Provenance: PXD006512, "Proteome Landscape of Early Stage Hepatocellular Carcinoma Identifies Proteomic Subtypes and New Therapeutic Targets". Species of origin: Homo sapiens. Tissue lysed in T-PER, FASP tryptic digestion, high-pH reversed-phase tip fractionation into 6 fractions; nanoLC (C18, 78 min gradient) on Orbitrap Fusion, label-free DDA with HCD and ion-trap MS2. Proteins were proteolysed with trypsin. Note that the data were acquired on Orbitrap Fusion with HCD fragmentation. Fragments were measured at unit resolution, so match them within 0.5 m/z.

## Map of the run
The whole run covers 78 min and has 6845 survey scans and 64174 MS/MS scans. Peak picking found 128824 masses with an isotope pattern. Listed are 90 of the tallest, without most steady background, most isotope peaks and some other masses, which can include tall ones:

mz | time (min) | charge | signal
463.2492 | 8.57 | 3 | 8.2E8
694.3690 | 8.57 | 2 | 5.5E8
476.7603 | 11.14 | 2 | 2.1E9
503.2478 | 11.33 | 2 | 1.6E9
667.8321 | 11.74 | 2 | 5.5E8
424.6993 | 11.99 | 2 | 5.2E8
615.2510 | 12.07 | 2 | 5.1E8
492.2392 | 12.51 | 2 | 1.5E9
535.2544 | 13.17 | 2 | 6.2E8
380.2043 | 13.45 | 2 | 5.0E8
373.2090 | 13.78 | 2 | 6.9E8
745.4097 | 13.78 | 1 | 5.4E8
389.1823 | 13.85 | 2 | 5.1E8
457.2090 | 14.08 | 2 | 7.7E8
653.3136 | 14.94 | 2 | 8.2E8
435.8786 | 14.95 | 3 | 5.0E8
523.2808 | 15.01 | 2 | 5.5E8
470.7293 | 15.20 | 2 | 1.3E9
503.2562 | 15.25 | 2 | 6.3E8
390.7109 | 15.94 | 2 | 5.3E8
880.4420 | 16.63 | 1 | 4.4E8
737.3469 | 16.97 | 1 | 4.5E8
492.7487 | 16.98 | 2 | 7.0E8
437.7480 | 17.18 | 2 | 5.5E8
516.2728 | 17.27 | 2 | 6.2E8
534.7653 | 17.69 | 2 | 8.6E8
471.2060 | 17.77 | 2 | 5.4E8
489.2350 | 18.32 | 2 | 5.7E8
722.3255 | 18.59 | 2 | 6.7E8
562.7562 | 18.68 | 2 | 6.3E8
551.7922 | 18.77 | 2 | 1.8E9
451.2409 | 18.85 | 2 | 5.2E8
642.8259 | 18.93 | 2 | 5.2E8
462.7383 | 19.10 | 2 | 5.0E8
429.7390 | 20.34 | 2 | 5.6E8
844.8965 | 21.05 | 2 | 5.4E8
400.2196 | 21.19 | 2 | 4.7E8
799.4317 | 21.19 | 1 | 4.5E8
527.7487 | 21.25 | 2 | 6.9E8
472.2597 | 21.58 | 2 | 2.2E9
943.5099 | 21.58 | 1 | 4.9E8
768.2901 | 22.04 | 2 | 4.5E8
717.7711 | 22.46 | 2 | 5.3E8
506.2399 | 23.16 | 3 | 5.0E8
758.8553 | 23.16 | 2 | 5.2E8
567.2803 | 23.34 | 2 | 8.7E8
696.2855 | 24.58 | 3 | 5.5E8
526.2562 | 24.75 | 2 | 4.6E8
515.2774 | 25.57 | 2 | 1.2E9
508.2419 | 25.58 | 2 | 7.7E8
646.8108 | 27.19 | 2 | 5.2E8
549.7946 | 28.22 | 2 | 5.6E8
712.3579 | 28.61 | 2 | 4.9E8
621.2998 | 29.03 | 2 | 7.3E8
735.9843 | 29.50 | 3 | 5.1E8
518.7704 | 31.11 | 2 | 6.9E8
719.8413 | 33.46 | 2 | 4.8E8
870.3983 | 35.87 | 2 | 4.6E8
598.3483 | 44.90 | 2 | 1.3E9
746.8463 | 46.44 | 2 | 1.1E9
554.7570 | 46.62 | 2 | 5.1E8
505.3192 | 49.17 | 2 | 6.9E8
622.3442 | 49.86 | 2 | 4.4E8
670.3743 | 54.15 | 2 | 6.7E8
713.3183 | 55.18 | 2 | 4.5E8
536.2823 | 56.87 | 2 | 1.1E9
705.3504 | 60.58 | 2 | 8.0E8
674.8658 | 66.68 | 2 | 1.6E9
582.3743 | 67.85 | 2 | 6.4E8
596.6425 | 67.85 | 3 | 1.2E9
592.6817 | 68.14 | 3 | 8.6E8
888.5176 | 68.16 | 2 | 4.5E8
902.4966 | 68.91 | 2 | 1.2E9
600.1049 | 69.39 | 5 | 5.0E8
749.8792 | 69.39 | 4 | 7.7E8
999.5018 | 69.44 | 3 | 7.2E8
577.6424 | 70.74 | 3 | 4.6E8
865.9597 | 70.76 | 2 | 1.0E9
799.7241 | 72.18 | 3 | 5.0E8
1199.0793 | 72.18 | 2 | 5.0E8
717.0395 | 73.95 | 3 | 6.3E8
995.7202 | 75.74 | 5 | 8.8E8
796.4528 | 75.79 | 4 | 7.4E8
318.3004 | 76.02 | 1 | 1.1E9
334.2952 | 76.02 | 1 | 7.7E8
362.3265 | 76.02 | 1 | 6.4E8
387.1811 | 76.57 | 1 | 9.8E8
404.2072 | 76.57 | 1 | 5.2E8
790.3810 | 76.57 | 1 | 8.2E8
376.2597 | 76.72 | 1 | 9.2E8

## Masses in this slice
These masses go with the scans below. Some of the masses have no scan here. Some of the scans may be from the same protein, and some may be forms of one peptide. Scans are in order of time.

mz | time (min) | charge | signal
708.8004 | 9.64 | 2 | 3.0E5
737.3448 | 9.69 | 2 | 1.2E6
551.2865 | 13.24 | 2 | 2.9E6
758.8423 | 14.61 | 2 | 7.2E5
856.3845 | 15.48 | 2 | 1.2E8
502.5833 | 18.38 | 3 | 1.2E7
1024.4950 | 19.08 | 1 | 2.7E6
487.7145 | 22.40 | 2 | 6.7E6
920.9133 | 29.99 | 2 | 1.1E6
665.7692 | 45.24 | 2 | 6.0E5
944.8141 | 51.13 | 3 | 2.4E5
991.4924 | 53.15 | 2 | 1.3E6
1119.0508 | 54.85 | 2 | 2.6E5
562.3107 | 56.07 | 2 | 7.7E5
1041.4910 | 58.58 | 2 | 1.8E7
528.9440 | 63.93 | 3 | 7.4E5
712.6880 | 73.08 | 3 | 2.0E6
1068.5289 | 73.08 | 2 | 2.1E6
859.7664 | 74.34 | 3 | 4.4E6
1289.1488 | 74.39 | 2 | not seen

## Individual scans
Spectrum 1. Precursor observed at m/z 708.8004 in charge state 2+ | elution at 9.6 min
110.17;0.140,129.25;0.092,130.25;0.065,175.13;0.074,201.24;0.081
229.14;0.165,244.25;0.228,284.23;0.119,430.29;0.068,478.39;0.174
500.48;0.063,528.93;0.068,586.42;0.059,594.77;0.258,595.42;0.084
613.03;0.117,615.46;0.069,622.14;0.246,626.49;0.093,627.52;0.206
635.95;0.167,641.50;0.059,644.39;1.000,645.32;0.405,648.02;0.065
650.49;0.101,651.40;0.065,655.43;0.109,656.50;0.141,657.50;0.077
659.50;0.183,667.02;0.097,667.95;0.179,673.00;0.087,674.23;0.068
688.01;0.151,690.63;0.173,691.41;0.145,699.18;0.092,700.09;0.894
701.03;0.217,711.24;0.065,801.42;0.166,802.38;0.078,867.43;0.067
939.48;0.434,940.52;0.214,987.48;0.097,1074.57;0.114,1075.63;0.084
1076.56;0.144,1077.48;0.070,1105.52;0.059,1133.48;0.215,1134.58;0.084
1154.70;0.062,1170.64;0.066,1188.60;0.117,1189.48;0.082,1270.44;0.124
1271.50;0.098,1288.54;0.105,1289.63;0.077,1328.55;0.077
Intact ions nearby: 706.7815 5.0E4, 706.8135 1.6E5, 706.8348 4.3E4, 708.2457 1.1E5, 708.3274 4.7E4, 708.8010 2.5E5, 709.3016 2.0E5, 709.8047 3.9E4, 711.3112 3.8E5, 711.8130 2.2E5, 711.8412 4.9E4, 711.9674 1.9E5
Plausible peptides: {"VENSWGEDHGHK with a sodium ion in place of a proton (+21.982 Da); the site is not settled": "high, 90%"}
What each peak is:
110.17;0.140 "Imm-H",129.25;0.092 "y1-H2O",130.25;0.065 "?",175.13;0.074 "?",201.24;0.081 "a2"
229.14;0.165 "b2",244.25;0.228 "?",284.23;0.119 "y2",430.29;0.068 "b4",478.39;0.174 "y4"
500.48;0.063 "?",528.93;0.068 "y9-H2O²⁺",586.42;0.059 "?",594.77;0.258 "y10²⁺",595.42;0.084 "?"
613.03;0.117 "?",615.46;0.069 "y5",622.14;0.246 "?",626.49;0.093 "?",627.52;0.206 "?"
635.95;0.167 "b11²⁺",641.50;0.059 "?",644.39;1.000 "?",645.32;0.405 "?",648.02;0.065 "?"
650.49;0.101 "y11-H2O²⁺",651.40;0.065 "?",655.43;0.109 "b6-H2O",656.50;0.141 "?",657.50;0.077 "?"
659.50;0.183 "y11²⁺",667.02;0.097 "?",667.95;0.179 "?",673.00;0.087 "?",674.23;0.068 "?"
688.01;0.151 "?",690.63;0.173 "?",691.41;0.145 "?",699.18;0.092 "?",700.09;0.894 "precursor-H2O²⁺"
701.03;0.217 "?",711.24;0.065 "?",801.42;0.166 "y7",802.38;0.078 "?",867.43;0.067 "?"
939.48;0.434 "b8",940.52;0.214 "b8 iso1",987.48;0.097 "y8",1074.57;0.114 "y9",1075.63;0.084 "y9 iso1"
1076.56;0.144 "b9",1077.48;0.070 "b9 iso1",1105.52;0.059 "a10",1133.48;0.215 "b10",1134.58;0.084 "b10 iso1"
1154.70;0.062 "?",1170.64;0.066 "y10-H2O",1188.60;0.117 "y10",1189.48;0.082 "y10 iso1",1270.44;0.124 "b11"
1271.50;0.098 "b11 iso1",1288.54;0.105 "?",1289.63;0.077 "?",1328.55;0.077 "?"

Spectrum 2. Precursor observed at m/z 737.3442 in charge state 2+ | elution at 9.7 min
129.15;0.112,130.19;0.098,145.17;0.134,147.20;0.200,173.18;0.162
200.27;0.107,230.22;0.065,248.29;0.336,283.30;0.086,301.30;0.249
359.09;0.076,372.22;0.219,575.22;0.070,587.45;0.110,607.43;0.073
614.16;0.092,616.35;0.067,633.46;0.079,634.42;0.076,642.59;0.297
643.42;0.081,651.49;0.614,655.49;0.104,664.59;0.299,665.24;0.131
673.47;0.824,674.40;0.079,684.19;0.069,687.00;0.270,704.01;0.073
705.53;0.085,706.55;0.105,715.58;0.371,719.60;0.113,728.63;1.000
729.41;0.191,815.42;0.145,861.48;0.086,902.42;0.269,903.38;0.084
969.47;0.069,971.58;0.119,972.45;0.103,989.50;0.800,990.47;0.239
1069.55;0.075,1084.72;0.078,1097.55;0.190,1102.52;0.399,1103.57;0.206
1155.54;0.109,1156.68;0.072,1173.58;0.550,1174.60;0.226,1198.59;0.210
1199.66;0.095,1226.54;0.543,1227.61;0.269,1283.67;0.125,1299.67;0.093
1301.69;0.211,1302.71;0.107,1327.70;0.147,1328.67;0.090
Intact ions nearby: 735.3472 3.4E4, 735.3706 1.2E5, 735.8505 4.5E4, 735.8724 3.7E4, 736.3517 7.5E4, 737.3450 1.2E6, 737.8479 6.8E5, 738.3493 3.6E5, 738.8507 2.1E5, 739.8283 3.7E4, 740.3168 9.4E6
Plausible peptides: unidentified

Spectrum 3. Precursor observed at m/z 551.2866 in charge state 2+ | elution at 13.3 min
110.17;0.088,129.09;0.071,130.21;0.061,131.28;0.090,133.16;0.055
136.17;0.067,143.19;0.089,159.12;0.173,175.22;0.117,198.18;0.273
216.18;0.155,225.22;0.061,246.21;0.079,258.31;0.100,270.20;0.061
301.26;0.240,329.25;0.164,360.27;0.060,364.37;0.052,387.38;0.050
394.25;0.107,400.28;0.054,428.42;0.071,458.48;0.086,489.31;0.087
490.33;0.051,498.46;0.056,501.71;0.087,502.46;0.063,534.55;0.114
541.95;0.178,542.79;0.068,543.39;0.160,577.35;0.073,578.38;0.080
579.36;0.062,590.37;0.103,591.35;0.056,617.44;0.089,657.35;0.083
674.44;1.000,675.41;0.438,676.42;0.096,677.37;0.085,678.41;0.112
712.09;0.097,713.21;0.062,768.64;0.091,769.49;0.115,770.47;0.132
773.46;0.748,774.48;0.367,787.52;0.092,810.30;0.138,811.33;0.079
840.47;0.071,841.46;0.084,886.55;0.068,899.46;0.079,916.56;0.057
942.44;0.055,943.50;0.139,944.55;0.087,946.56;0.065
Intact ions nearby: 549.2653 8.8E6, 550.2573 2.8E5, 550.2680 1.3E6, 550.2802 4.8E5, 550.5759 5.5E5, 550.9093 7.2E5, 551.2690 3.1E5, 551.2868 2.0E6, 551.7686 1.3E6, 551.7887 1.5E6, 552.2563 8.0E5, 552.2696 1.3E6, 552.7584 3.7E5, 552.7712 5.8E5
Plausible peptides: {"ASGLVGQENAR": "very high, 99%"}
What each peak is:
110.17;0.088 "?",129.09;0.071 "?",130.21;0.061 "?",131.28;0.090 "a2",133.16;0.055 "?"
136.17;0.067 "?",143.19;0.089 "?",159.12;0.173 "b2",175.22;0.117 "y1",198.18;0.273 "b3-H2O"
216.18;0.155 "b3",225.22;0.061 "?",246.21;0.079 "y2",258.31;0.100 "?",270.20;0.061 "?"
301.26;0.240 "a4",329.25;0.164 "b4",360.27;0.060 "y3",364.37;0.052 "?",387.38;0.050 "y7²⁺"
394.25;0.107 "?",400.28;0.054 "a5",428.42;0.071 "b5",458.48;0.086 "?",489.31;0.087 "y4"
490.33;0.051 "?",498.46;0.056 "?",501.71;0.087 "?",502.46;0.063 "?",534.55;0.114 "?"
541.95;0.178 "?",542.79;0.068 "?",543.39;0.160 "?",577.35;0.073 "?",578.38;0.080 "?"
579.36;0.062 "?",590.37;0.103 "?",591.35;0.056 "?",617.44;0.089 "y5",657.35;0.083 "y6-NH3"
674.44;1.000 "y6",675.41;0.438 "y6 iso1",676.42;0.096 "?",677.37;0.085 "?",678.41;0.112 "?"
712.09;0.097 "?",713.21;0.062 "?",768.64;0.091 "?",769.49;0.115 "?",770.47;0.132 "?"
773.46;0.748 "y7",774.48;0.367 "y7 iso1",787.52;0.092 "?",810.30;0.138 "?",811.33;0.079 "?"
840.47;0.071 "?",841.46;0.084 "?",886.55;0.068 "y8",899.46;0.079 "?",916.56;0.057 "?"
942.44;0.055 "?",943.50;0.139 "y9",944.55;0.087 "y9 iso1",946.56;0.065 "?"

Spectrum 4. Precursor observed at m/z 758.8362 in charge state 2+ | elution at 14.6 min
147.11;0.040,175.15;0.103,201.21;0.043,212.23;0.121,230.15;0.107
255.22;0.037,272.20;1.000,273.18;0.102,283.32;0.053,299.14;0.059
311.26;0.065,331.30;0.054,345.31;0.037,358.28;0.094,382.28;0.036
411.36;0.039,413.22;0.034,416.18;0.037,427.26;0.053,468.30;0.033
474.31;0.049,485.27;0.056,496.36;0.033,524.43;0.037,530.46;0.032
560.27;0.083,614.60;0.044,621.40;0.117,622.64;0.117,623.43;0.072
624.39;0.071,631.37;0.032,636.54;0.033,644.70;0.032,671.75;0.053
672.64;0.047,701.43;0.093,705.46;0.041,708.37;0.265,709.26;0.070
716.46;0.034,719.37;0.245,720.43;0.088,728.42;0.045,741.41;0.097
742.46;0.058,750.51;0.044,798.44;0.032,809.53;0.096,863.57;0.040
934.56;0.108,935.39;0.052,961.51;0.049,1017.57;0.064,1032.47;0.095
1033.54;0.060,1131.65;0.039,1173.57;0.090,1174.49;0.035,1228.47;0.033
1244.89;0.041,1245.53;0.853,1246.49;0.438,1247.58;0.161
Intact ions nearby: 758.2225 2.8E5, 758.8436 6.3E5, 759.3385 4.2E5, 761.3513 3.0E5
Plausible peptides: no confident match

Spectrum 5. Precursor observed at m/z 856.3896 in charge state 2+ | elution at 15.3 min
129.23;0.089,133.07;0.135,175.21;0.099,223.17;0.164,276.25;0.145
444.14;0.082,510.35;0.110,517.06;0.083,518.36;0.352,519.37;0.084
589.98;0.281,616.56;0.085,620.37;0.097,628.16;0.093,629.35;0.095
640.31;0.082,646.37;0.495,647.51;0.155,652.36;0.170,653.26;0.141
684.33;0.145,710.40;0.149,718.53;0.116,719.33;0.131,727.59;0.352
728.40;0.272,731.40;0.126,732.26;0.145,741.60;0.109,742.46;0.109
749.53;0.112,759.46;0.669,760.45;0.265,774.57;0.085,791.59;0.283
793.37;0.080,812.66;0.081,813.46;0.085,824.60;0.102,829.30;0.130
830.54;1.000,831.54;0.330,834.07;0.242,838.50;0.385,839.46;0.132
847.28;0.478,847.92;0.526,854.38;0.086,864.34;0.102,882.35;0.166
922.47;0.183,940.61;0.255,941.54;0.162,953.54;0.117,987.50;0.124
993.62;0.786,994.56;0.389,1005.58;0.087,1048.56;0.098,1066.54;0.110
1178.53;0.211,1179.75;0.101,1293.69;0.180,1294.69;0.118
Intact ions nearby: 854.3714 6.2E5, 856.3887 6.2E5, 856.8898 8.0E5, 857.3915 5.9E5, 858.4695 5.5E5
Plausible peptides: {"EEC(+57.02)DK(+57.02)YALQSQQR": "moderate, 75%"}
What each peak is:
129.23;0.089 "?",133.07;0.135 "?",175.21;0.099 "y1",223.17;0.164 "?",276.25;0.145 "?"
444.14;0.082 "?",510.35;0.110 "?",517.06;0.083 "?",518.36;0.352 "y4",519.37;0.084 "y4 iso1"
589.98;0.281 "y9²⁺",616.56;0.085 "?",620.37;0.097 "?",628.16;0.093 "?",629.35;0.095 "y5-NH3"
640.31;0.082 "?",646.37;0.495 "y5",647.51;0.155 "?",652.36;0.170 "?",653.26;0.141 "?"
684.33;0.145 "?",710.40;0.149 "?",718.53;0.116 "?",719.33;0.131 "b5",727.59;0.352 "y11²⁺"
728.40;0.272 "?",731.40;0.126 "?",732.26;0.145 "?",741.60;0.109 "?",742.46;0.109 "?"
749.53;0.112 "?",759.46;0.669 "y6",760.45;0.265 "y6 iso1",774.57;0.085 "?",791.59;0.283 "?"
793.37;0.080 "?",812.66;0.081 "?",813.46;0.085 "y7-NH3",824.60;0.102 "?",829.30;0.130 "?"
830.54;1.000 "y7",831.54;0.330 "y7 iso1",834.07;0.242 "?",838.50;0.385 "?",839.46;0.132 "?"
847.28;0.478 "precursor-H2O²⁺",847.92;0.526 "?",854.38;0.086 "a6",864.34;0.102 "b6-H2O",882.35;0.166 "b6"
922.47;0.183 "?",940.61;0.255 "?",941.54;0.162 "?",953.54;0.117 "b7",987.50;0.124 "?"
993.62;0.786 "y8",994.56;0.389 "y8 iso1",1005.58;0.087 "?",1048.56;0.098 "b8-H2O",1066.54;0.110 "b8"
1178.53;0.211 "y9",1179.75;0.101 "?",1293.69;0.180 "y10",1294.69;0.118 "y10 iso1"

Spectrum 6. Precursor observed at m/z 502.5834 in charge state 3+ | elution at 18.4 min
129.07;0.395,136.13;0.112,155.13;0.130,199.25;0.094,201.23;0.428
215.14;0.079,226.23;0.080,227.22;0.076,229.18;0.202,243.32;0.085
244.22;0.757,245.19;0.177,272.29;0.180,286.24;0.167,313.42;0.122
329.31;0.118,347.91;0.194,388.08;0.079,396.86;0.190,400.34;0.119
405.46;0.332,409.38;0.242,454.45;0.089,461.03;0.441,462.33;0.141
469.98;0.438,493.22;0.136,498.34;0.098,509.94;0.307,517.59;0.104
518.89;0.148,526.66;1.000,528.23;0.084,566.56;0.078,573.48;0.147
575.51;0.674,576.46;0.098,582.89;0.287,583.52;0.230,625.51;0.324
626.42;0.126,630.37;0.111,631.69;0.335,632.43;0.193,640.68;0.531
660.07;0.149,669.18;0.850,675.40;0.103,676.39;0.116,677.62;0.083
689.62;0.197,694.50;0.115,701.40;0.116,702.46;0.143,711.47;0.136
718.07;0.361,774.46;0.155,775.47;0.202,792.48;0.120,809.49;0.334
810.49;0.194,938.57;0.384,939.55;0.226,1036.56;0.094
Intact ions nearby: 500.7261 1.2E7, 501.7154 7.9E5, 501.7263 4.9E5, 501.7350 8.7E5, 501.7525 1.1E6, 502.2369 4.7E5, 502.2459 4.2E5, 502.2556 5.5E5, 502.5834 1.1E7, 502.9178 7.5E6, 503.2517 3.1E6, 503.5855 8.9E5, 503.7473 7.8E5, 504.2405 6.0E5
Plausible peptides: {"EDRSFSGC(+57.02)LPLPK": "very low, 35%"}
What each peak is:
129.07;0.395 "y1-H2O",136.13;0.112 "?",155.13;0.130 "?",199.25;0.094 "?",201.23;0.428 "b3²⁺"
215.14;0.079 "?",226.23;0.080 "y2-H2O",227.22;0.076 "?",229.18;0.202 "?",243.32;0.085 "?"
244.22;0.757 "y2",245.19;0.177 "?",272.29;0.180 "?",286.24;0.167 "?",313.42;0.122 "?"
329.31;0.118 "?",347.91;0.194 "?",388.08;0.079 "?",396.86;0.190 "?",400.34;0.119 "?"
405.46;0.332 "?",409.38;0.242 "?",454.45;0.089 "y4",461.03;0.441 "?",462.33;0.141 "?"
469.98;0.438 "b8²⁺",493.22;0.136 "?",498.34;0.098 "?",509.94;0.307 "y9²⁺",517.59;0.104 "?"
518.89;0.148 "?",526.66;1.000 "b9²⁺",528.23;0.084 "?",566.56;0.078 "?",573.48;0.147 "?"
575.51;0.674 "b10²⁺",576.46;0.098 "?",582.89;0.287 "?",583.52;0.230 "?",625.51;0.324 "?"
626.42;0.126 "?",630.37;0.111 "?",631.69;0.335 "y11²⁺ or b11²⁺",632.43;0.193 "?",640.68;0.531 "?"
660.07;0.149 "?",669.18;0.850 "?",675.40;0.103 "?",676.39;0.116 "?",677.62;0.083 "?"
689.62;0.197 "?",694.50;0.115 "?",701.40;0.116 "?",702.46;0.143 "?",711.47;0.136 "?"
718.07;0.361 "?",774.46;0.155 "?",775.47;0.202 "?",792.48;0.120 "?",809.49;0.334 "?"
810.49;0.194 "?",938.57;0.384 "?",939.55;0.226 "?",1036.56;0.094 "?"

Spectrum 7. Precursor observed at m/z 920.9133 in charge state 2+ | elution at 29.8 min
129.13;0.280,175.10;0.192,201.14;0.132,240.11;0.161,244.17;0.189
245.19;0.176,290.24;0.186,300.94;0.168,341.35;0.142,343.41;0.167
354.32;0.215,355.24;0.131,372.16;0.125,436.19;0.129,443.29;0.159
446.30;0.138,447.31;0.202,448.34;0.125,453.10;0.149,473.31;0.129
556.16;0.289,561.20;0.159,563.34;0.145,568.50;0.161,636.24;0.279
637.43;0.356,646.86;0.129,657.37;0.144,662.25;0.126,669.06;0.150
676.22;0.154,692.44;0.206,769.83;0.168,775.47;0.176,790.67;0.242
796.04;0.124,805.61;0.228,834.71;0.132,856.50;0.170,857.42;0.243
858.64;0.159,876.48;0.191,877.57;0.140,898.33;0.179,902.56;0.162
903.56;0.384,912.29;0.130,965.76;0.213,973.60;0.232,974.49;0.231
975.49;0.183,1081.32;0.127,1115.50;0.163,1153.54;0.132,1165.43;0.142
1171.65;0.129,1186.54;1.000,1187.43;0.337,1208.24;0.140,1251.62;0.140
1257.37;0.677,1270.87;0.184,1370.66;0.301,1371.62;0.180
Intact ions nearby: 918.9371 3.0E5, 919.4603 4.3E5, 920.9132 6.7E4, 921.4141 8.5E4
Plausible peptides: {"GATAAVLAPDSSNASSEPSS with a sodium ion in place of a proton (+21.982 Da) (unlocalised)": "low, 40%"}
What each peak is:
129.13;0.280 "b2",175.10;0.192 "y2-H2O",201.14;0.132 "?",240.11;0.161 "?",244.17;0.189 "?"
245.19;0.176 "?",290.24;0.186 "y3",300.94;0.168 "?",341.35;0.142 "?",343.41;0.167 "?"
354.32;0.215 "b5-H2O",355.24;0.131 "?",372.16;0.125 "b5",436.19;0.129 "?",443.29;0.159 "a6"
446.30;0.138 "?",447.31;0.202 "?",448.34;0.125 "?",453.10;0.149 "?",473.31;0.129 "?"
556.16;0.289 "?",561.20;0.159 "?",563.34;0.145 "?",568.50;0.161 "?",636.24;0.279 "?"
637.43;0.356 "b8-H2O",646.86;0.129 "?",657.37;0.144 "?",662.25;0.126 "?",669.06;0.150 "?"
676.22;0.154 "?",692.44;0.206 "?",769.83;0.168 "?",775.47;0.176 "?",790.67;0.242 "?"
796.04;0.124 "?",805.61;0.228 "?",834.71;0.132 "?",856.50;0.170 "?",857.42;0.243 "?"
858.64;0.159 "?",876.48;0.191 "?",877.57;0.140 "?",898.33;0.179 "?",902.56;0.162 "?"
903.56;0.384 "?",912.29;0.130 "?",965.76;0.213 "?",973.60;0.232 "?",974.49;0.231 "y10"
975.49;0.183 "y10 iso1",1081.32;0.127 "?",1115.50;0.163 "?",1153.54;0.132 "?",1165.43;0.142 "?"
1171.65;0.129 "?",1186.54;1.000 "y12",1187.43;0.337 "y12 iso1",1208.24;0.140 "?",1251.62;0.140 "?"
1257.37;0.677 "y13",1270.87;0.184 "?",1370.66;0.301 "y14",1371.62;0.180 "y14 iso1"

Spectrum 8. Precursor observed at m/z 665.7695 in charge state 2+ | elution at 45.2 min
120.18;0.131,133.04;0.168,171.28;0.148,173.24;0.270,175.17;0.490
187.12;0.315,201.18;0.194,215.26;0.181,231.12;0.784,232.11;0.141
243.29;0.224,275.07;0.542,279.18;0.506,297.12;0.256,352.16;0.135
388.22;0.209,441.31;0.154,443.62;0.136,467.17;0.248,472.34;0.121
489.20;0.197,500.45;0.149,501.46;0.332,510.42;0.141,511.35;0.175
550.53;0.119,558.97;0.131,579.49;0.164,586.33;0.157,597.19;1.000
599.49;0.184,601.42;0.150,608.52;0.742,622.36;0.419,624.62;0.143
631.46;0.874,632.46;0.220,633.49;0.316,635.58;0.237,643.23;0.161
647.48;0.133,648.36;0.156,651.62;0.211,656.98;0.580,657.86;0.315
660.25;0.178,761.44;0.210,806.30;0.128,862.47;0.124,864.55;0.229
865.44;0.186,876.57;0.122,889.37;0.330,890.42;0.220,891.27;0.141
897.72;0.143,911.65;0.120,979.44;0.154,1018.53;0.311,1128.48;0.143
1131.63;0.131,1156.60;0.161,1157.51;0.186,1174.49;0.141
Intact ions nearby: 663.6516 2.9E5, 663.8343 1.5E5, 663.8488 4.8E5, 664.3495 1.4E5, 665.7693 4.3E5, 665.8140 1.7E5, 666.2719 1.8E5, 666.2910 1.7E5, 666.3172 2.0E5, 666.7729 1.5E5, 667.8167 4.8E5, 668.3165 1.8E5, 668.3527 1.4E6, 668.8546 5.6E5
Plausible peptides: {"DVDDFFEHER, carrying a sodium ion in place of a proton (+21.982 Da) at an undetermined site": "high, 90%"}
What each peak is:
120.18;0.131 "Imm-F",133.04;0.168 "?",171.28;0.148 "?",173.24;0.270 "?",175.17;0.490 "y1"
187.12;0.315 "a2",201.18;0.194 "?",215.26;0.181 "b2",231.12;0.784 "?",232.11;0.141 "?"
243.29;0.224 "?",275.07;0.542 "?",279.18;0.506 "?",297.12;0.256 "?",352.16;0.135 "b3"
388.22;0.209 "?",441.31;0.154 "y3",443.62;0.136 "?",467.17;0.248 "b4",472.34;0.121 "?"
489.20;0.197 "?",500.45;0.149 "?",501.46;0.332 "?",510.42;0.141 "?",511.35;0.175 "?"
550.53;0.119 "?",558.97;0.131 "y8²⁺",579.49;0.164 "?",586.33;0.157 "a5",597.19;1.000 "?"
599.49;0.184 "?",601.42;0.150 "?",608.52;0.742 "y9²⁺",622.36;0.419 "?",624.62;0.143 "?"
631.46;0.874 "?",632.46;0.220 "?",633.49;0.316 "?",635.58;0.237 "?",643.23;0.161 "?"
647.48;0.133 "?",648.36;0.156 "?",651.62;0.211 "?",656.98;0.580 "precursor-H2O²⁺",657.86;0.315 "?"
660.25;0.178 "?",761.44;0.210 "b6",806.30;0.128 "?",862.47;0.124 "?",864.55;0.229 "y6"
865.44;0.186 "?",876.57;0.122 "?",889.37;0.330 "?",890.42;0.220 "?",891.27;0.141 "?"
897.72;0.143 "?",911.65;0.120 "?",979.44;0.154 "y7",1018.53;0.311 "?",1128.48;0.143 "a9"
1131.63;0.131 "?",1156.60;0.161 "b9",1157.51;0.186 "?",1174.49;0.141 "?"

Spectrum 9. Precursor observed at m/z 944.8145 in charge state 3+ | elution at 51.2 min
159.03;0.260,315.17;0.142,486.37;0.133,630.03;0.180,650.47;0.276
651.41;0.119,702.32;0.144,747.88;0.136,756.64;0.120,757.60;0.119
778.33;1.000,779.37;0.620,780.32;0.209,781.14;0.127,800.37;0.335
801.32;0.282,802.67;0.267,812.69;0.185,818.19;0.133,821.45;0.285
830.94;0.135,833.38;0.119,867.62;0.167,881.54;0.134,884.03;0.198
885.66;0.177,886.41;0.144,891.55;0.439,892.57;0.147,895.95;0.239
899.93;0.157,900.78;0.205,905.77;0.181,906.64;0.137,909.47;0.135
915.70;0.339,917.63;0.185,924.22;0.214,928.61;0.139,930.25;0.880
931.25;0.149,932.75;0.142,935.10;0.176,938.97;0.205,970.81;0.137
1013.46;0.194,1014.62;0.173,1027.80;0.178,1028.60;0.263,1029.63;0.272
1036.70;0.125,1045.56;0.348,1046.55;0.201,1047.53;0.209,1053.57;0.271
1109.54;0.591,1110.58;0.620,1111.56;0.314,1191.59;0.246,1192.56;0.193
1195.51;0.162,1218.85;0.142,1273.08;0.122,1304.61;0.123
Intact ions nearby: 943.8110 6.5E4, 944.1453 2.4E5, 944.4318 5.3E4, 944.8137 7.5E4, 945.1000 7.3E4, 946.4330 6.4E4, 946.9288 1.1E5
Plausible peptides: no reliable match

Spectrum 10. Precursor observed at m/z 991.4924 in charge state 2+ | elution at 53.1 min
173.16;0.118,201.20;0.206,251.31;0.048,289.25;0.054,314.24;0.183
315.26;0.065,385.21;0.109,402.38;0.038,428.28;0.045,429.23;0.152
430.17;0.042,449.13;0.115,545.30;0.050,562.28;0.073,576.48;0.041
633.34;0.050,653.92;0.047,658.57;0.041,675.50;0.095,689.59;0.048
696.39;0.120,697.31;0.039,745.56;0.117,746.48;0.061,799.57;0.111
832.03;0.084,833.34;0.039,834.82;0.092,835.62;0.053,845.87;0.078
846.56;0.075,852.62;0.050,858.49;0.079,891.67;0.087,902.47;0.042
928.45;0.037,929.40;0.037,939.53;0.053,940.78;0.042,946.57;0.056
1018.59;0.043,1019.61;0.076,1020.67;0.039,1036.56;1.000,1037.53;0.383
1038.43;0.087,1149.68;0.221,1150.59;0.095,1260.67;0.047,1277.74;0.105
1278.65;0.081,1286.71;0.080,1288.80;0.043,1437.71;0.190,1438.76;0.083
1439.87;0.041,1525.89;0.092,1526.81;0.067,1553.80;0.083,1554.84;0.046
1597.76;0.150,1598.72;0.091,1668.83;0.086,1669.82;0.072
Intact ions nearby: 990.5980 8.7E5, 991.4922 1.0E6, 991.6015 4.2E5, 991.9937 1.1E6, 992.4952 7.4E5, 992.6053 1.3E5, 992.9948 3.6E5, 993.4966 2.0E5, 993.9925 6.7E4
Plausible peptides: {"SLLAC(+57.02)C(+57.02)QLPSRPGIHLC(+57.02)": "very high, 99%"}
What each peak is:
173.16;0.118 "a2",201.20;0.206 "b2",251.31;0.048 "?",289.25;0.054 "?",314.24;0.183 "b3"
315.26;0.065 "?",385.21;0.109 "b4",402.38;0.038 "?",428.28;0.045 "?",429.23;0.152 "y3"
430.17;0.042 "y3 iso1",449.13;0.115 "?",545.30;0.050 "b5",562.28;0.073 "?",576.48;0.041 "?"
633.34;0.050 "?",653.92;0.047 "?",658.57;0.041 "?",675.50;0.095 "?",689.59;0.048 "?"
696.39;0.120 "y6",697.31;0.039 "y6 iso1",745.56;0.117 "?",746.48;0.061 "?",799.57;0.111 "y13²⁺"
832.03;0.084 "?",833.34;0.039 "b7",834.82;0.092 "y14²⁺",835.62;0.053 "?",845.87;0.078 "?"
846.56;0.075 "?",852.62;0.050 "y7",858.49;0.079 "?",891.67;0.087 "y15²⁺",902.47;0.042 "b16²⁺"
928.45;0.037 "b8-H2O",929.40;0.037 "?",939.53;0.053 "y8",940.78;0.042 "?",946.57;0.056 "b8"
1018.59;0.043 "y9-H2O",1019.61;0.076 "y9-NH3",1020.67;0.039 "y9-NH3 iso1",1036.56;1.000 "y9",1037.53;0.383 "y9 iso1"
1038.43;0.087 "?",1149.68;0.221 "y10",1150.59;0.095 "y10 iso1",1260.67;0.047 "y11-NH3",1277.74;0.105 "y11"
1278.65;0.081 "y11 iso1",1286.71;0.080 "b11",1288.80;0.043 "?",1437.71;0.190 "y12",1438.76;0.083 "y12 iso1"
1439.87;0.041 "?",1525.89;0.092 "a14",1526.81;0.067 "?",1553.80;0.083 "b14",1554.84;0.046 "b14 iso1"
1597.76;0.150 "y13",1598.72;0.091 "y13 iso1",1668.83;0.086 "y14",1669.82;0.072 "y14 iso1"

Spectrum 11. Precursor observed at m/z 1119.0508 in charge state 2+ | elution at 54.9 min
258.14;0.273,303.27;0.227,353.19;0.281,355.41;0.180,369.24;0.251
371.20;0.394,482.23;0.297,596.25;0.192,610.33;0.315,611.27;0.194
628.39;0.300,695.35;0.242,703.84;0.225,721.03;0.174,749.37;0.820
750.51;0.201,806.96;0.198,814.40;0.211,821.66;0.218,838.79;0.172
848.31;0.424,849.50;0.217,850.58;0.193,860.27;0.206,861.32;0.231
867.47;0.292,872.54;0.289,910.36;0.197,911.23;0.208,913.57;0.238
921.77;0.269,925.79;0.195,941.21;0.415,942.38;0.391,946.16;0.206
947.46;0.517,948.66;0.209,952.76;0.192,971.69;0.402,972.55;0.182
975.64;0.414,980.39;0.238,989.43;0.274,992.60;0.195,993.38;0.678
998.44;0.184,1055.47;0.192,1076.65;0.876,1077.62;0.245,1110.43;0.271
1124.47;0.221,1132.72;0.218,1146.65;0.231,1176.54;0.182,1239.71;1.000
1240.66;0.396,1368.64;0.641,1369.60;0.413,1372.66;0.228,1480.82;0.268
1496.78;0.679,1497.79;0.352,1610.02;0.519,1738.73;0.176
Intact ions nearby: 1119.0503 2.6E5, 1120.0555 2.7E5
Plausible peptides: {"ELQQELQEYEVVTESEKR": "very high, 99%"}
What each peak is:
258.14;0.273 "?",303.27;0.227 "y2",353.19;0.281 "b3-H2O",355.41;0.180 "?",369.24;0.251 "?"
371.20;0.394 "b3",482.23;0.297 "b4-NH3",596.25;0.192 "?",610.33;0.315 "b5-H2O",611.27;0.194 "?"
628.39;0.300 "b5",695.35;0.242 "?",703.84;0.225 "?",721.03;0.174 "?",749.37;0.820 "y6"
750.51;0.201 "y6 iso1",806.96;0.198 "?",814.40;0.211 "?",821.66;0.218 "?",838.79;0.172 "?"
848.31;0.424 "y7",849.50;0.217 "y7 iso1",850.58;0.193 "?",860.27;0.206 "?",861.32;0.231 "?"
867.47;0.292 "?",872.54;0.289 "?",910.36;0.197 "?",911.23;0.208 "?",913.57;0.238 "?"
921.77;0.269 "?",925.79;0.195 "?",941.21;0.415 "?",942.38;0.391 "?",946.16;0.206 "?"
947.46;0.517 "y8",948.66;0.209 "y8 iso1",952.76;0.192 "?",971.69;0.402 "?",972.55;0.182 "?"
975.64;0.414 "?",980.39;0.238 "b8-H2O",989.43;0.274 "?",992.60;0.195 "?",993.38;0.678 "?"
998.44;0.184 "b8",1055.47;0.192 "?",1076.65;0.876 "y9",1077.62;0.245 "y9 iso1",1110.43;0.271 "?"
1124.47;0.221 "?",1132.72;0.218 "?",1146.65;0.231 "?",1176.54;0.182 "?",1239.71;1.000 "y10"
1240.66;0.396 "y10 iso1",1368.64;0.641 "y11",1369.60;0.413 "y11 iso1",1372.66;0.228 "b11-NH3",1480.82;0.268 "?"
1496.78;0.679 "y12",1497.79;0.352 "y12 iso1",1610.02;0.519 "y13",1738.73;0.176 "y14"

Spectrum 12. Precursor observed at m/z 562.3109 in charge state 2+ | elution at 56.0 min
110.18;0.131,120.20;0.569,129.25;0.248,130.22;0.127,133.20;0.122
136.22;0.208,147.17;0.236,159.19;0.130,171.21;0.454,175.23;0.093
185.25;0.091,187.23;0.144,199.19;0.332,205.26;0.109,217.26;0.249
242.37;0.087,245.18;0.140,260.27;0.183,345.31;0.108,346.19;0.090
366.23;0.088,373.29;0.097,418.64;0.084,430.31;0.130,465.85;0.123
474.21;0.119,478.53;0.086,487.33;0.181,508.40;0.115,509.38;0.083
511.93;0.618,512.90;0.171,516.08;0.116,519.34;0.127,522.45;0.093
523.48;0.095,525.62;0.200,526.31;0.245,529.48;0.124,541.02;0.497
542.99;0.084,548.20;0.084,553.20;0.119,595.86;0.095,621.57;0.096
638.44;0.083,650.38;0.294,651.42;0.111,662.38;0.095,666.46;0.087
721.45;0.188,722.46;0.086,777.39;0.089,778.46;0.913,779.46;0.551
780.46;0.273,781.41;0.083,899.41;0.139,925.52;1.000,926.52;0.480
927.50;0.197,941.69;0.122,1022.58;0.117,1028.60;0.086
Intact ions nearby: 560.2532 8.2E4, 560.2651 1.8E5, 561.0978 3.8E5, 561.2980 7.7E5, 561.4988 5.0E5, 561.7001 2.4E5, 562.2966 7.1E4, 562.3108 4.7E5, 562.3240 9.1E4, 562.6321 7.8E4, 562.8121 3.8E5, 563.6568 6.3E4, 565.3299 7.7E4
Plausible peptides: {"TPFGAYGGLLK": "very high, 99%"}
What each peak is:
110.18;0.131 "?",120.20;0.569 "Imm-F",129.25;0.248 "?",130.22;0.127 "?",133.20;0.122 "?"
136.22;0.208 "Imm-Y",147.17;0.236 "y1",159.19;0.130 "?",171.21;0.454 "a2",175.23;0.093 "?"
185.25;0.091 "?",187.23;0.144 "?",199.19;0.332 "b2",205.26;0.109 "?",217.26;0.249 "?"
242.37;0.087 "?",245.18;0.140 "?",260.27;0.183 "y2",345.31;0.108 "?",346.19;0.090 "b3"
366.23;0.088 "?",373.29;0.097 "y3",418.64;0.084 "?",430.31;0.130 "y4",465.85;0.123 "?"
474.21;0.119 "b5",478.53;0.086 "?",487.33;0.181 "y5",508.40;0.115 "?",509.38;0.083 "?"
511.93;0.618 "y10²⁺",512.90;0.171 "?",516.08;0.116 "?",519.34;0.127 "?",522.45;0.093 "?"
523.48;0.095 "?",525.62;0.200 "?",526.31;0.245 "?",529.48;0.124 "?",541.02;0.497 "?"
542.99;0.084 "?",548.20;0.084 "?",553.20;0.119 "precursor-H2O²⁺",595.86;0.095 "?",621.57;0.096 "?"
638.44;0.083 "?",650.38;0.294 "y6",651.42;0.111 "y6 iso1",662.38;0.095 "?",666.46;0.087 "?"
721.45;0.188 "y7",722.46;0.086 "y7 iso1",777.39;0.089 "?",778.46;0.913 "y8",779.46;0.551 "y8 iso1"
780.46;0.273 "?",781.41;0.083 "?",899.41;0.139 "?",925.52;1.000 "y9",926.52;0.480 "y9 iso1"
927.50;0.197 "?",941.69;0.122 "?",1022.58;0.117 "y10",1028.60;0.086 "?"

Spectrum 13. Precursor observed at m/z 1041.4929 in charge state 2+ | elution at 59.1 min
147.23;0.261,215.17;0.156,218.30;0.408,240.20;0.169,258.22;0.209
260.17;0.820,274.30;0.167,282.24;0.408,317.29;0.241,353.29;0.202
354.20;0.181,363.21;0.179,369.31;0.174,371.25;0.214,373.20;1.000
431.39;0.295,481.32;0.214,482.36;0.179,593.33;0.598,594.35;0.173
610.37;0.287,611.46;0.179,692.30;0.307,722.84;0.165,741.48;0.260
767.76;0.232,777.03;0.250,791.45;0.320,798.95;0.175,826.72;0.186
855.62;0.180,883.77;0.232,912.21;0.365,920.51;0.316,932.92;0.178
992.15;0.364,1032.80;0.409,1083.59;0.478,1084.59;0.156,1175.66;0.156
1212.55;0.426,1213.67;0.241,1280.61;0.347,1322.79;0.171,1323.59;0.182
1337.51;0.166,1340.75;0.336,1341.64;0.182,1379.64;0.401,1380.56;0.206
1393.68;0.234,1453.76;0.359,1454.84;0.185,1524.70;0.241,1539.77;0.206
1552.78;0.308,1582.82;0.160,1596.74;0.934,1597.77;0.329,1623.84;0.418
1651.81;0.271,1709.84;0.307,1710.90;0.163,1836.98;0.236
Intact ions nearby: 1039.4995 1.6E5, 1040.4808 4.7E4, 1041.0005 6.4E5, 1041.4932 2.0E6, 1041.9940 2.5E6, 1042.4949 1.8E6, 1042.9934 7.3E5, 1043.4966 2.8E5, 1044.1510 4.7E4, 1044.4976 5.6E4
Plausible peptides: {"ELQQELQEYEVVTESEK selected as M+1": "moderate, 65%", "ELQQELQ(+0.98)EYEVVTESEK": "very low, 25%"}
The 1 Da shift has two readings: isotope or deamidation.
What each peak is (top candidate):
147.23;0.261 "y1",215.17;0.156 "a2",218.30;0.408 "?",240.20;0.169 "?",258.22;0.209 "y2-H2O"
260.17;0.820 "?",274.30;0.167 "?",282.24;0.408 "?",317.29;0.241 "?",353.29;0.202 "b3-H2O"
354.20;0.181 "?",363.21;0.179 "y3",369.31;0.174 "?",371.25;0.214 "b3",373.20;1.000 "?"
431.39;0.295 "?",481.32;0.214 "b4-H2O",482.36;0.179 "?",593.33;0.598 "y5",594.35;0.173 "y5 iso1"
610.37;0.287 "b5-H2O",611.46;0.179 "?",692.30;0.307 "y6",722.84;0.165 "?",741.48;0.260 "b6"
767.76;0.232 "?",777.03;0.250 "?",791.45;0.320 "y7",798.95;0.175 "?",826.72;0.186 "?"
855.62;0.180 "?",883.77;0.232 "?",912.21;0.365 "?",920.51;0.316 "y8",932.92;0.178 "?"
992.15;0.364 "?",1032.80;0.409 "?",1083.59;0.478 "y9",1084.59;0.156 "y9 iso1",1175.66;0.156 "?"
1212.55;0.426 "y10",1213.67;0.241 "y10 iso1",1280.61;0.347 "?",1322.79;0.171 "?",1323.59;0.182 "y11-NH3"
1337.51;0.166 "?",1340.75;0.336 "y11",1341.64;0.182 "y11 iso1",1379.64;0.401 "?",1380.56;0.206 "?"
1393.68;0.234 "?",1453.76;0.359 "y12",1454.84;0.185 "y12 iso1",1524.70;0.241 "?",1539.77;0.206 "?"
1552.78;0.308 "?",1582.82;0.160 "y13",1596.74;0.934 "?",1597.77;0.329 "?",1623.84;0.418 "?"
1651.81;0.271 "?",1709.84;0.307 "?",1710.90;0.163 "y14",1836.98;0.236 "?"

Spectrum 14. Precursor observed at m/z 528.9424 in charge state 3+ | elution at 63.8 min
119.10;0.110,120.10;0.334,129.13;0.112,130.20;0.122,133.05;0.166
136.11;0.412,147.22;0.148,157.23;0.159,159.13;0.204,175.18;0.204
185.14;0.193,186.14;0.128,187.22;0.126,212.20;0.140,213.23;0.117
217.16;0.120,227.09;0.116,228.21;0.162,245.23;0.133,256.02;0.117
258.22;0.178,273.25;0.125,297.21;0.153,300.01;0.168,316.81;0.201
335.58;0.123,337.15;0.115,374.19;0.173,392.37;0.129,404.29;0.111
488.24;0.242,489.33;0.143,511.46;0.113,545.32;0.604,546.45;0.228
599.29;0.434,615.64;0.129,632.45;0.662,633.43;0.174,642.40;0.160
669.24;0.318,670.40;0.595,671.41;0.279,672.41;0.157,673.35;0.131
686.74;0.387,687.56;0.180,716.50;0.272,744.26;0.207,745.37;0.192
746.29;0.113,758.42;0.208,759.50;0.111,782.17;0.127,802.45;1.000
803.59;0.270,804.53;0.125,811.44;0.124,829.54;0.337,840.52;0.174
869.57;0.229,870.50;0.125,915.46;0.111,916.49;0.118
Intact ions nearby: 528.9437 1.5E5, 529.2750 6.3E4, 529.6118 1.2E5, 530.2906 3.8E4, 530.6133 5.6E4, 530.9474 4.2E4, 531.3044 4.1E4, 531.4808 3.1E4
Plausible peptides: {"PFEPQALGLSPSWR": "very high, 99%"}
What each peak is:
119.10;0.110 "?",120.10;0.334 "Imm-F",129.13;0.112 "?",130.20;0.122 "?",133.05;0.166 "?"
136.11;0.412 "?",147.22;0.148 "?",157.23;0.159 "?",159.13;0.204 "Imm-W",175.18;0.204 "y1"
185.14;0.193 "?",186.14;0.128 "?",187.22;0.126 "?",212.20;0.140 "?",213.23;0.117 "?"
217.16;0.120 "a2",227.09;0.116 "?",228.21;0.162 "?",245.23;0.133 "b2",256.02;0.117 "?"
258.22;0.178 "?",273.25;0.125 "y4²⁺",297.21;0.153 "?",300.01;0.168 "?",316.81;0.201 "y5²⁺"
335.58;0.123 "?",337.15;0.115 "?",374.19;0.173 "b3",392.37;0.129 "b7²⁺",404.29;0.111 "?"
488.24;0.242 "?",489.33;0.143 "?",511.46;0.113 "?",545.32;0.604 "y4",546.45;0.228 "y4 iso1"
599.29;0.434 "b5",615.64;0.129 "?",632.45;0.662 "y5",633.43;0.174 "y5 iso1",642.40;0.160 "a6"
669.24;0.318 "?",670.40;0.595 "b6",671.41;0.279 "b6 iso1",672.41;0.157 "?",673.35;0.131 "?"
686.74;0.387 "?",687.56;0.180 "?",716.50;0.272 "?",744.26;0.207 "?",745.37;0.192 "?"
746.29;0.113 "?",758.42;0.208 "?",759.50;0.111 "?",782.17;0.127 "?",802.45;1.000 "y7"
803.59;0.270 "y7 iso1",804.53;0.125 "?",811.44;0.124 "?",829.54;0.337 "?",840.52;0.174 "b8"
869.57;0.229 "?",870.50;0.125 "?",915.46;0.111 "y8",916.49;0.118 "?"

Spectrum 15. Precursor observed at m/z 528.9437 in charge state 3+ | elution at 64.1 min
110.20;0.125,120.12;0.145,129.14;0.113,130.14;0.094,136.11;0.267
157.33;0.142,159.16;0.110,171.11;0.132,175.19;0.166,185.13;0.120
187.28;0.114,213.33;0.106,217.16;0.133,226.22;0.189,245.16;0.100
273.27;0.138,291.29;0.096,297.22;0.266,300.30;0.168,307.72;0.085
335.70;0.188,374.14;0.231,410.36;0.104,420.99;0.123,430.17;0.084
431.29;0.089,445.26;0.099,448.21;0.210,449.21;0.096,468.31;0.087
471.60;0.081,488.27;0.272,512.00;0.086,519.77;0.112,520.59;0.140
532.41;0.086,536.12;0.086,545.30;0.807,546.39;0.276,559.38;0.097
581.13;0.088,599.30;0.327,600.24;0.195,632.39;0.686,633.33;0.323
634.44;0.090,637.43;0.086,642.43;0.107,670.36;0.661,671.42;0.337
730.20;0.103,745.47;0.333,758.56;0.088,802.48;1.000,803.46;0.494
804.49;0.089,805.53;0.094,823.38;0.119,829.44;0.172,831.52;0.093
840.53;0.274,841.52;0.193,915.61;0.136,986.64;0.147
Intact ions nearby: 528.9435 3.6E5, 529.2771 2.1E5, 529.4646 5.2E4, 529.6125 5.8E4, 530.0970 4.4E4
Same precursor as scan 14 and at about the same time. Shared peaks include that scan's b6, b8, y1, y4, y4²⁺, y5, y7 and y8.
Plausible peptides: {"PFEPQALGLSPSWR": "very high, 99%"}
What each peak is:
110.20;0.125 "?",120.12;0.145 "Imm-F",129.14;0.113 "?",130.14;0.094 "?",136.11;0.267 "?"
157.33;0.142 "?",159.16;0.110 "Imm-W",171.11;0.132 "?",175.19;0.166 "y1",185.13;0.120 "?"
187.28;0.114 "?",213.33;0.106 "?",217.16;0.133 "a2",226.22;0.189 "?",245.16;0.100 "b2"
273.27;0.138 "y4²⁺",291.29;0.096 "?",297.22;0.266 "?",300.30;0.168 "?",307.72;0.085 "?"
335.70;0.188 "?",374.14;0.231 "b3",410.36;0.104 "?",420.99;0.123 "b8²⁺",430.17;0.084 "?"
431.29;0.089 "y3-NH3",445.26;0.099 "?",448.21;0.210 "y3",449.21;0.096 "?",468.31;0.087 "b9-H2O²⁺"
471.60;0.081 "?",488.27;0.272 "?",512.00;0.086 "b10-H2O²⁺",519.77;0.112 "?",520.59;0.140 "?"
532.41;0.086 "?",536.12;0.086 "?",545.30;0.807 "y4",546.39;0.276 "y4 iso1",559.38;0.097 "?"
581.13;0.088 "?",599.30;0.327 "b5",600.24;0.195 "?",632.39;0.686 "y5",633.33;0.323 "y5 iso1"
634.44;0.090 "?",637.43;0.086 "?",642.43;0.107 "?",670.36;0.661 "b6",671.42;0.337 "b6 iso1"
730.20;0.103 "?",745.47;0.333 "y6",758.56;0.088 "?",802.48;1.000 "y7",803.46;0.494 "y7 iso1"
804.49;0.089 "?",805.53;0.094 "?",823.38;0.119 "?",829.44;0.172 "?",831.52;0.093 "?"
840.53;0.274 "b8",841.52;0.193 "?",915.61;0.136 "y8",986.64;0.147 "y9"

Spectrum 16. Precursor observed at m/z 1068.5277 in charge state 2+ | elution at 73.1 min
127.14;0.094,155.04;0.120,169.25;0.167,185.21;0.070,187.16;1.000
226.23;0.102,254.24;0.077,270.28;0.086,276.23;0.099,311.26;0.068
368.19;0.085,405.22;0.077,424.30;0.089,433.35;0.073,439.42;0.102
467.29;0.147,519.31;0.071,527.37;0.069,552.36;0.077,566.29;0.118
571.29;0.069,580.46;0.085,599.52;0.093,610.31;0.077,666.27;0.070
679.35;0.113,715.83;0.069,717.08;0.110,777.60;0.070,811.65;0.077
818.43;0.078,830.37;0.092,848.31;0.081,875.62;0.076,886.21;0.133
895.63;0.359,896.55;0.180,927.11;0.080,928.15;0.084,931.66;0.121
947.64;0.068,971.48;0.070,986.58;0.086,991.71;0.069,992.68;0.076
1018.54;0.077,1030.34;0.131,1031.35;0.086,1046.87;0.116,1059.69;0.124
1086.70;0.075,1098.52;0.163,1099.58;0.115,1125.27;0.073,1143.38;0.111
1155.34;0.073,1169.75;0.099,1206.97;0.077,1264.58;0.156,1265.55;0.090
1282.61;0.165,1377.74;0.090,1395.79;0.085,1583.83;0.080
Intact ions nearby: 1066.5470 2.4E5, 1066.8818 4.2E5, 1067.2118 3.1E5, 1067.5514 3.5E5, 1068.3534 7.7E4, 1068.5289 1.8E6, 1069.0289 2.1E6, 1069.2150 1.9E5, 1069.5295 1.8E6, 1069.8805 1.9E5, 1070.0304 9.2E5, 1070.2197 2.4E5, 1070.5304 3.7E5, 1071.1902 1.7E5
Plausible peptides: {"IVGYFVSGC(+57.02)DPSIMGIGPVPA": "very high, 99%"}
What each peak is:
127.14;0.094 "?",155.04;0.120 "?",169.25;0.167 "y2-H2O",185.21;0.070 "a2",187.16;1.000 "y2"
226.23;0.102 "?",254.24;0.077 "?",270.28;0.086 "b3",276.23;0.099 "?",311.26;0.068 "?"
368.19;0.085 "?",405.22;0.077 "a4",424.30;0.089 "?",433.35;0.073 "b4",439.42;0.102 "?"
467.29;0.147 "?",519.31;0.071 "?",527.37;0.069 "?",552.36;0.077 "a5",566.29;0.118 "?"
571.29;0.069 "?",580.46;0.085 "b5",599.52;0.093 "?",610.31;0.077 "y7",666.27;0.070 "?"
679.35;0.113 "b6",715.83;0.069 "?",717.08;0.110 "?",777.60;0.070 "?",811.65;0.077 "?"
818.43;0.078 "?",830.37;0.092 "?",848.31;0.081 "?",875.62;0.076 "?",886.21;0.133 "?"
895.63;0.359 "?",896.55;0.180 "?",927.11;0.080 "?",928.15;0.084 "?",931.66;0.121 "?"
947.64;0.068 "?",971.48;0.070 "?",986.58;0.086 "?",991.71;0.069 "?",992.68;0.076 "?"
1018.54;0.077 "?",1030.34;0.131 "?",1031.35;0.086 "?",1046.87;0.116 "?",1059.69;0.124 "precursor-H2O²⁺"
1086.70;0.075 "?",1098.52;0.163 "b10",1099.58;0.115 "b10 iso1",1125.27;0.073 "?",1143.38;0.111 "?"
1155.34;0.073 "?",1169.75;0.099 "?",1206.97;0.077 "?",1264.58;0.156 "b12-H2O",1265.55;0.090 "b12-H2O iso1"
1282.61;0.165 "b12",1377.74;0.090 "b13-H2O",1395.79;0.085 "b13",1583.83;0.080 "b15"

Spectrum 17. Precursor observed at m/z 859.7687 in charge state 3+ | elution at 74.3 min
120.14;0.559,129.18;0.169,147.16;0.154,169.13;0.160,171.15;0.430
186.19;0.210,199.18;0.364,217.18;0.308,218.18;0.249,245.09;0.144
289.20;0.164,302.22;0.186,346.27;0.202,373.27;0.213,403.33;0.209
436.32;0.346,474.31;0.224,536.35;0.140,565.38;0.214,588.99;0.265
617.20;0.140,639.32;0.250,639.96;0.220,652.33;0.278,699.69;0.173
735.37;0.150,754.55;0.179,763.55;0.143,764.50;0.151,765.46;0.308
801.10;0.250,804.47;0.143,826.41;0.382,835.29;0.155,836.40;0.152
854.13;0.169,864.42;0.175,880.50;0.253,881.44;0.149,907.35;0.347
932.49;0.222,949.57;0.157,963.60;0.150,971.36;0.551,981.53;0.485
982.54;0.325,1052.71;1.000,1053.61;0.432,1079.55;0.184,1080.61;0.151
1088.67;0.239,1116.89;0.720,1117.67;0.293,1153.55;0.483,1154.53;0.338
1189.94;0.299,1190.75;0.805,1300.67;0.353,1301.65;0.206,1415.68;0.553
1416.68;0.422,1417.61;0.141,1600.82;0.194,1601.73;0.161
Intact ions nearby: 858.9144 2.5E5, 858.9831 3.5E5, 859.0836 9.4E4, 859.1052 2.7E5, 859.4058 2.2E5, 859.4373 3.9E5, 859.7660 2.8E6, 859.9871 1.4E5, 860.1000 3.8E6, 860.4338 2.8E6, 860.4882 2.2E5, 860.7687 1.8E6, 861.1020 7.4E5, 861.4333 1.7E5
Against scan 12, the neutral mass is about 1453.68 Da heavier. The peaks in common include that scan's b2, b3, b5 and y1.
Plausible peptides: {"TPFGAYGGLLK(+57.02)DFTATDLSEFAAK": "moderate, 75%"}
What each peak is:
120.14;0.559 "Imm-F",129.18;0.169 "y1-H2O",147.16;0.154 "y1",169.13;0.160 "?",171.15;0.430 "a2"
186.19;0.210 "?",199.18;0.364 "b2",217.18;0.308 "?",218.18;0.249 "y2",245.09;0.144 "?"
289.20;0.164 "y3",302.22;0.186 "?",346.27;0.202 "b3",373.27;0.213 "?",403.33;0.209 "b4"
436.32;0.346 "y4",474.31;0.224 "b5",536.35;0.140 "?",565.38;0.214 "y5",588.99;0.265 "?"
617.20;0.140 "?",639.32;0.250 "b12²⁺",639.96;0.220 "?",652.33;0.278 "y6",699.69;0.173 "?"
735.37;0.150 "?",754.55;0.179 "b14-H2O²⁺",763.55;0.143 "b14²⁺",764.50;0.151 "?",765.46;0.308 "y7"
801.10;0.250 "y14²⁺",804.47;0.143 "?",826.41;0.382 "y23³⁺",835.29;0.155 "?",836.40;0.152 "?"
854.13;0.169 "precursor-H2O³⁺",864.42;0.175 "b9",880.50;0.253 "y8",881.44;0.149 "y8 iso1",907.35;0.347 "b17²⁺"
932.49;0.222 "?",949.57;0.157 "a10",963.60;0.150 "b18²⁺ or y9-H2O",971.36;0.551 "y18²⁺",981.53;0.485 "y9"
982.54;0.325 "y9 iso1",1052.71;1.000 "y19²⁺ or y10",1053.61;0.432 "?",1079.55;0.184 "y20-NH3²⁺ or y20-H2O²⁺",1080.61;0.151 "?"
1088.67;0.239 "?",1116.89;0.720 "y21²⁺",1117.67;0.293 "?",1153.55;0.483 "y11",1154.53;0.338 "y11 iso1"
1189.94;0.299 "?",1190.75;0.805 "?",1300.67;0.353 "y12",1301.65;0.206 "y12 iso1",1415.68;0.553 "y13"
1416.68;0.422 "y13 iso1",1417.61;0.141 "?",1600.82;0.194 "y14",1601.73;0.161 "y14 iso1"

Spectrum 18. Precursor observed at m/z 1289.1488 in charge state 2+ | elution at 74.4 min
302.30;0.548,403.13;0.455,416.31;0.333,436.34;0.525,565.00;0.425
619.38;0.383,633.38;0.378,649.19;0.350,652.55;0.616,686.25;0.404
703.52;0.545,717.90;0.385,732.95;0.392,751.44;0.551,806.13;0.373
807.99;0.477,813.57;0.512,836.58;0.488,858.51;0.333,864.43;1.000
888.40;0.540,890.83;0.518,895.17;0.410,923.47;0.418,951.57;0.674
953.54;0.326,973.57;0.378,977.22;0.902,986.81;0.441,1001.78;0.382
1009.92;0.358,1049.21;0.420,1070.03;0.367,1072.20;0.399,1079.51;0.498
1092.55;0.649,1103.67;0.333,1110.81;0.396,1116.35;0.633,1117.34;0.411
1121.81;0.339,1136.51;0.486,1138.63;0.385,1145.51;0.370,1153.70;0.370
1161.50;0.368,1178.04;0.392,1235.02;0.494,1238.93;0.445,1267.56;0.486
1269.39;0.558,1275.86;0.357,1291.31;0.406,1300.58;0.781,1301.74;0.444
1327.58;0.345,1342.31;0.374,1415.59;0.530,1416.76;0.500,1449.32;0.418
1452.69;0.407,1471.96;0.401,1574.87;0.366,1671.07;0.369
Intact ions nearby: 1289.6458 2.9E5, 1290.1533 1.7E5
Plausible peptides: {"TPFGAYGGLLK(+57.02)DFTATDLSEFAAK": "moderate, 75%"}
What each peak is:
302.30;0.548 "?",403.13;0.455 "b4",416.31;0.333 "?",436.34;0.525 "y4",565.00;0.425 "?"
619.38;0.383 "?",633.38;0.378 "?",649.19;0.350 "?",652.55;0.616 "y6",686.25;0.404 "?"
703.52;0.545 "?",717.90;0.385 "?",732.95;0.392 "?",751.44;0.551 "b8",806.13;0.373 "?"
807.99;0.477 "?",813.57;0.512 "?",836.58;0.488 "?",858.51;0.333 "?",864.43;1.000 "b9"
888.40;0.540 "?",890.83;0.518 "?",895.17;0.410 "?",923.47;0.418 "?",951.57;0.674 "?"
953.54;0.326 "?",973.57;0.378 "?",977.22;0.902 "?",986.81;0.441 "?",1001.78;0.382 "?"
1009.92;0.358 "?",1049.21;0.420 "?",1070.03;0.367 "?",1072.20;0.399 "?",1079.51;0.498 "?"
1092.55;0.649 "?",1103.67;0.333 "?",1110.81;0.396 "?",1116.35;0.633 "?",1117.34;0.411 "?"
1121.81;0.339 "?",1136.51;0.486 "?",1138.63;0.385 "?",1145.51;0.370 "?",1153.70;0.370 "y11"
1161.50;0.368 "?",1178.04;0.392 "?",1235.02;0.494 "?",1238.93;0.445 "?",1267.56;0.486 "?"
1269.39;0.558 "?",1275.86;0.357 "?",1291.31;0.406 "?",1300.58;0.781 "y12",1301.74;0.444 "y12 iso1"
1327.58;0.345 "?",1342.31;0.374 "?",1415.59;0.530 "y13",1416.76;0.500 "y13 iso1",1449.32;0.418 "?"
1452.69;0.407 "?",1471.96;0.401 "?",1574.87;0.366 "?",1671.07;0.369 "?"

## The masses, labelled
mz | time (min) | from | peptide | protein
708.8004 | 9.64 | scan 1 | VENSWGEDHGHK with a sodium ion in place of a proton (+21.982 Da); the site is not settled | BLMH
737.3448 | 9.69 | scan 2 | no label | -
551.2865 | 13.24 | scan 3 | ASGLVGQENAR | RUVBL1
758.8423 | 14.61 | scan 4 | no label | -
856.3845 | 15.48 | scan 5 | EEC(+57.02)DK(+57.02)YALQSQQR (uncertain) | ACAA2, if the peptide is right
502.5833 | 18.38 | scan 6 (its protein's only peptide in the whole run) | EDRSFSGC(+57.02)LPLPK (only a guess) | C1orf87, if the peptide is right (rests on one peptide)
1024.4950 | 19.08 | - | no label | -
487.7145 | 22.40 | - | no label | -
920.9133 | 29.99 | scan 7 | GATAAVLAPDSSNASSEPSS and a sodium ion in place of a proton (+21.982 Da), position not fixed by the fragments (only a guess) | SEPHS2, if the peptide is right
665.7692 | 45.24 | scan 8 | DVDDFFEHER and a sodium ion in place of a proton (+21.982 Da), position not fixed by the fragments | SNX6
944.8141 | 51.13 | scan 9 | no label | -
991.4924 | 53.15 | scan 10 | SLLAC(+57.02)C(+57.02)QLPSRPGIHLC(+57.02) | ASPDH
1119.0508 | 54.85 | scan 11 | ELQQELQEYEVVTESEKR | SYAP1
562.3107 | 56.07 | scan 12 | TPFGAYGGLLK | ACAA2
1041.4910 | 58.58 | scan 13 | ELQQELQEYEVVTESEK selected as M+1 (uncertain) | SYAP1
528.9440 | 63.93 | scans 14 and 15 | PFEPQALGLSPSWR | SEPHS2
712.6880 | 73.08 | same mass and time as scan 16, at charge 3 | IVGYFVSGC(+57.02)DPSIMGIGPVPA | ACAA2
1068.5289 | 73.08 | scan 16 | IVGYFVSGC(+57.02)DPSIMGIGPVPA | ACAA2
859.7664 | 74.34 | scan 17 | TPFGAYGGLLK(+57.02)DFTATDLSEFAAK (uncertain) | ACAA2, if the peptide is right
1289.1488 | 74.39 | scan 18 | TPFGAYGGLLK(+57.02)DFTATDLSEFAAK (uncertain) | ACAA2, if the peptide is right

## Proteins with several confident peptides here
- Scans 11 and 13: 2 peptides of Synapse-associated protein 1 (SYAP1, Q96A49). These scans cover residues 319-336 of its 352 residues.
- Scans 12 and 16: 2 peptides of 3-ketoacyl-CoA thiolase, mitochondrial (ACAA2, P42765). These scans cover residues 15-25 and 279-299 of its 397 residues. Scans 5, 17 and 18 may belong here too.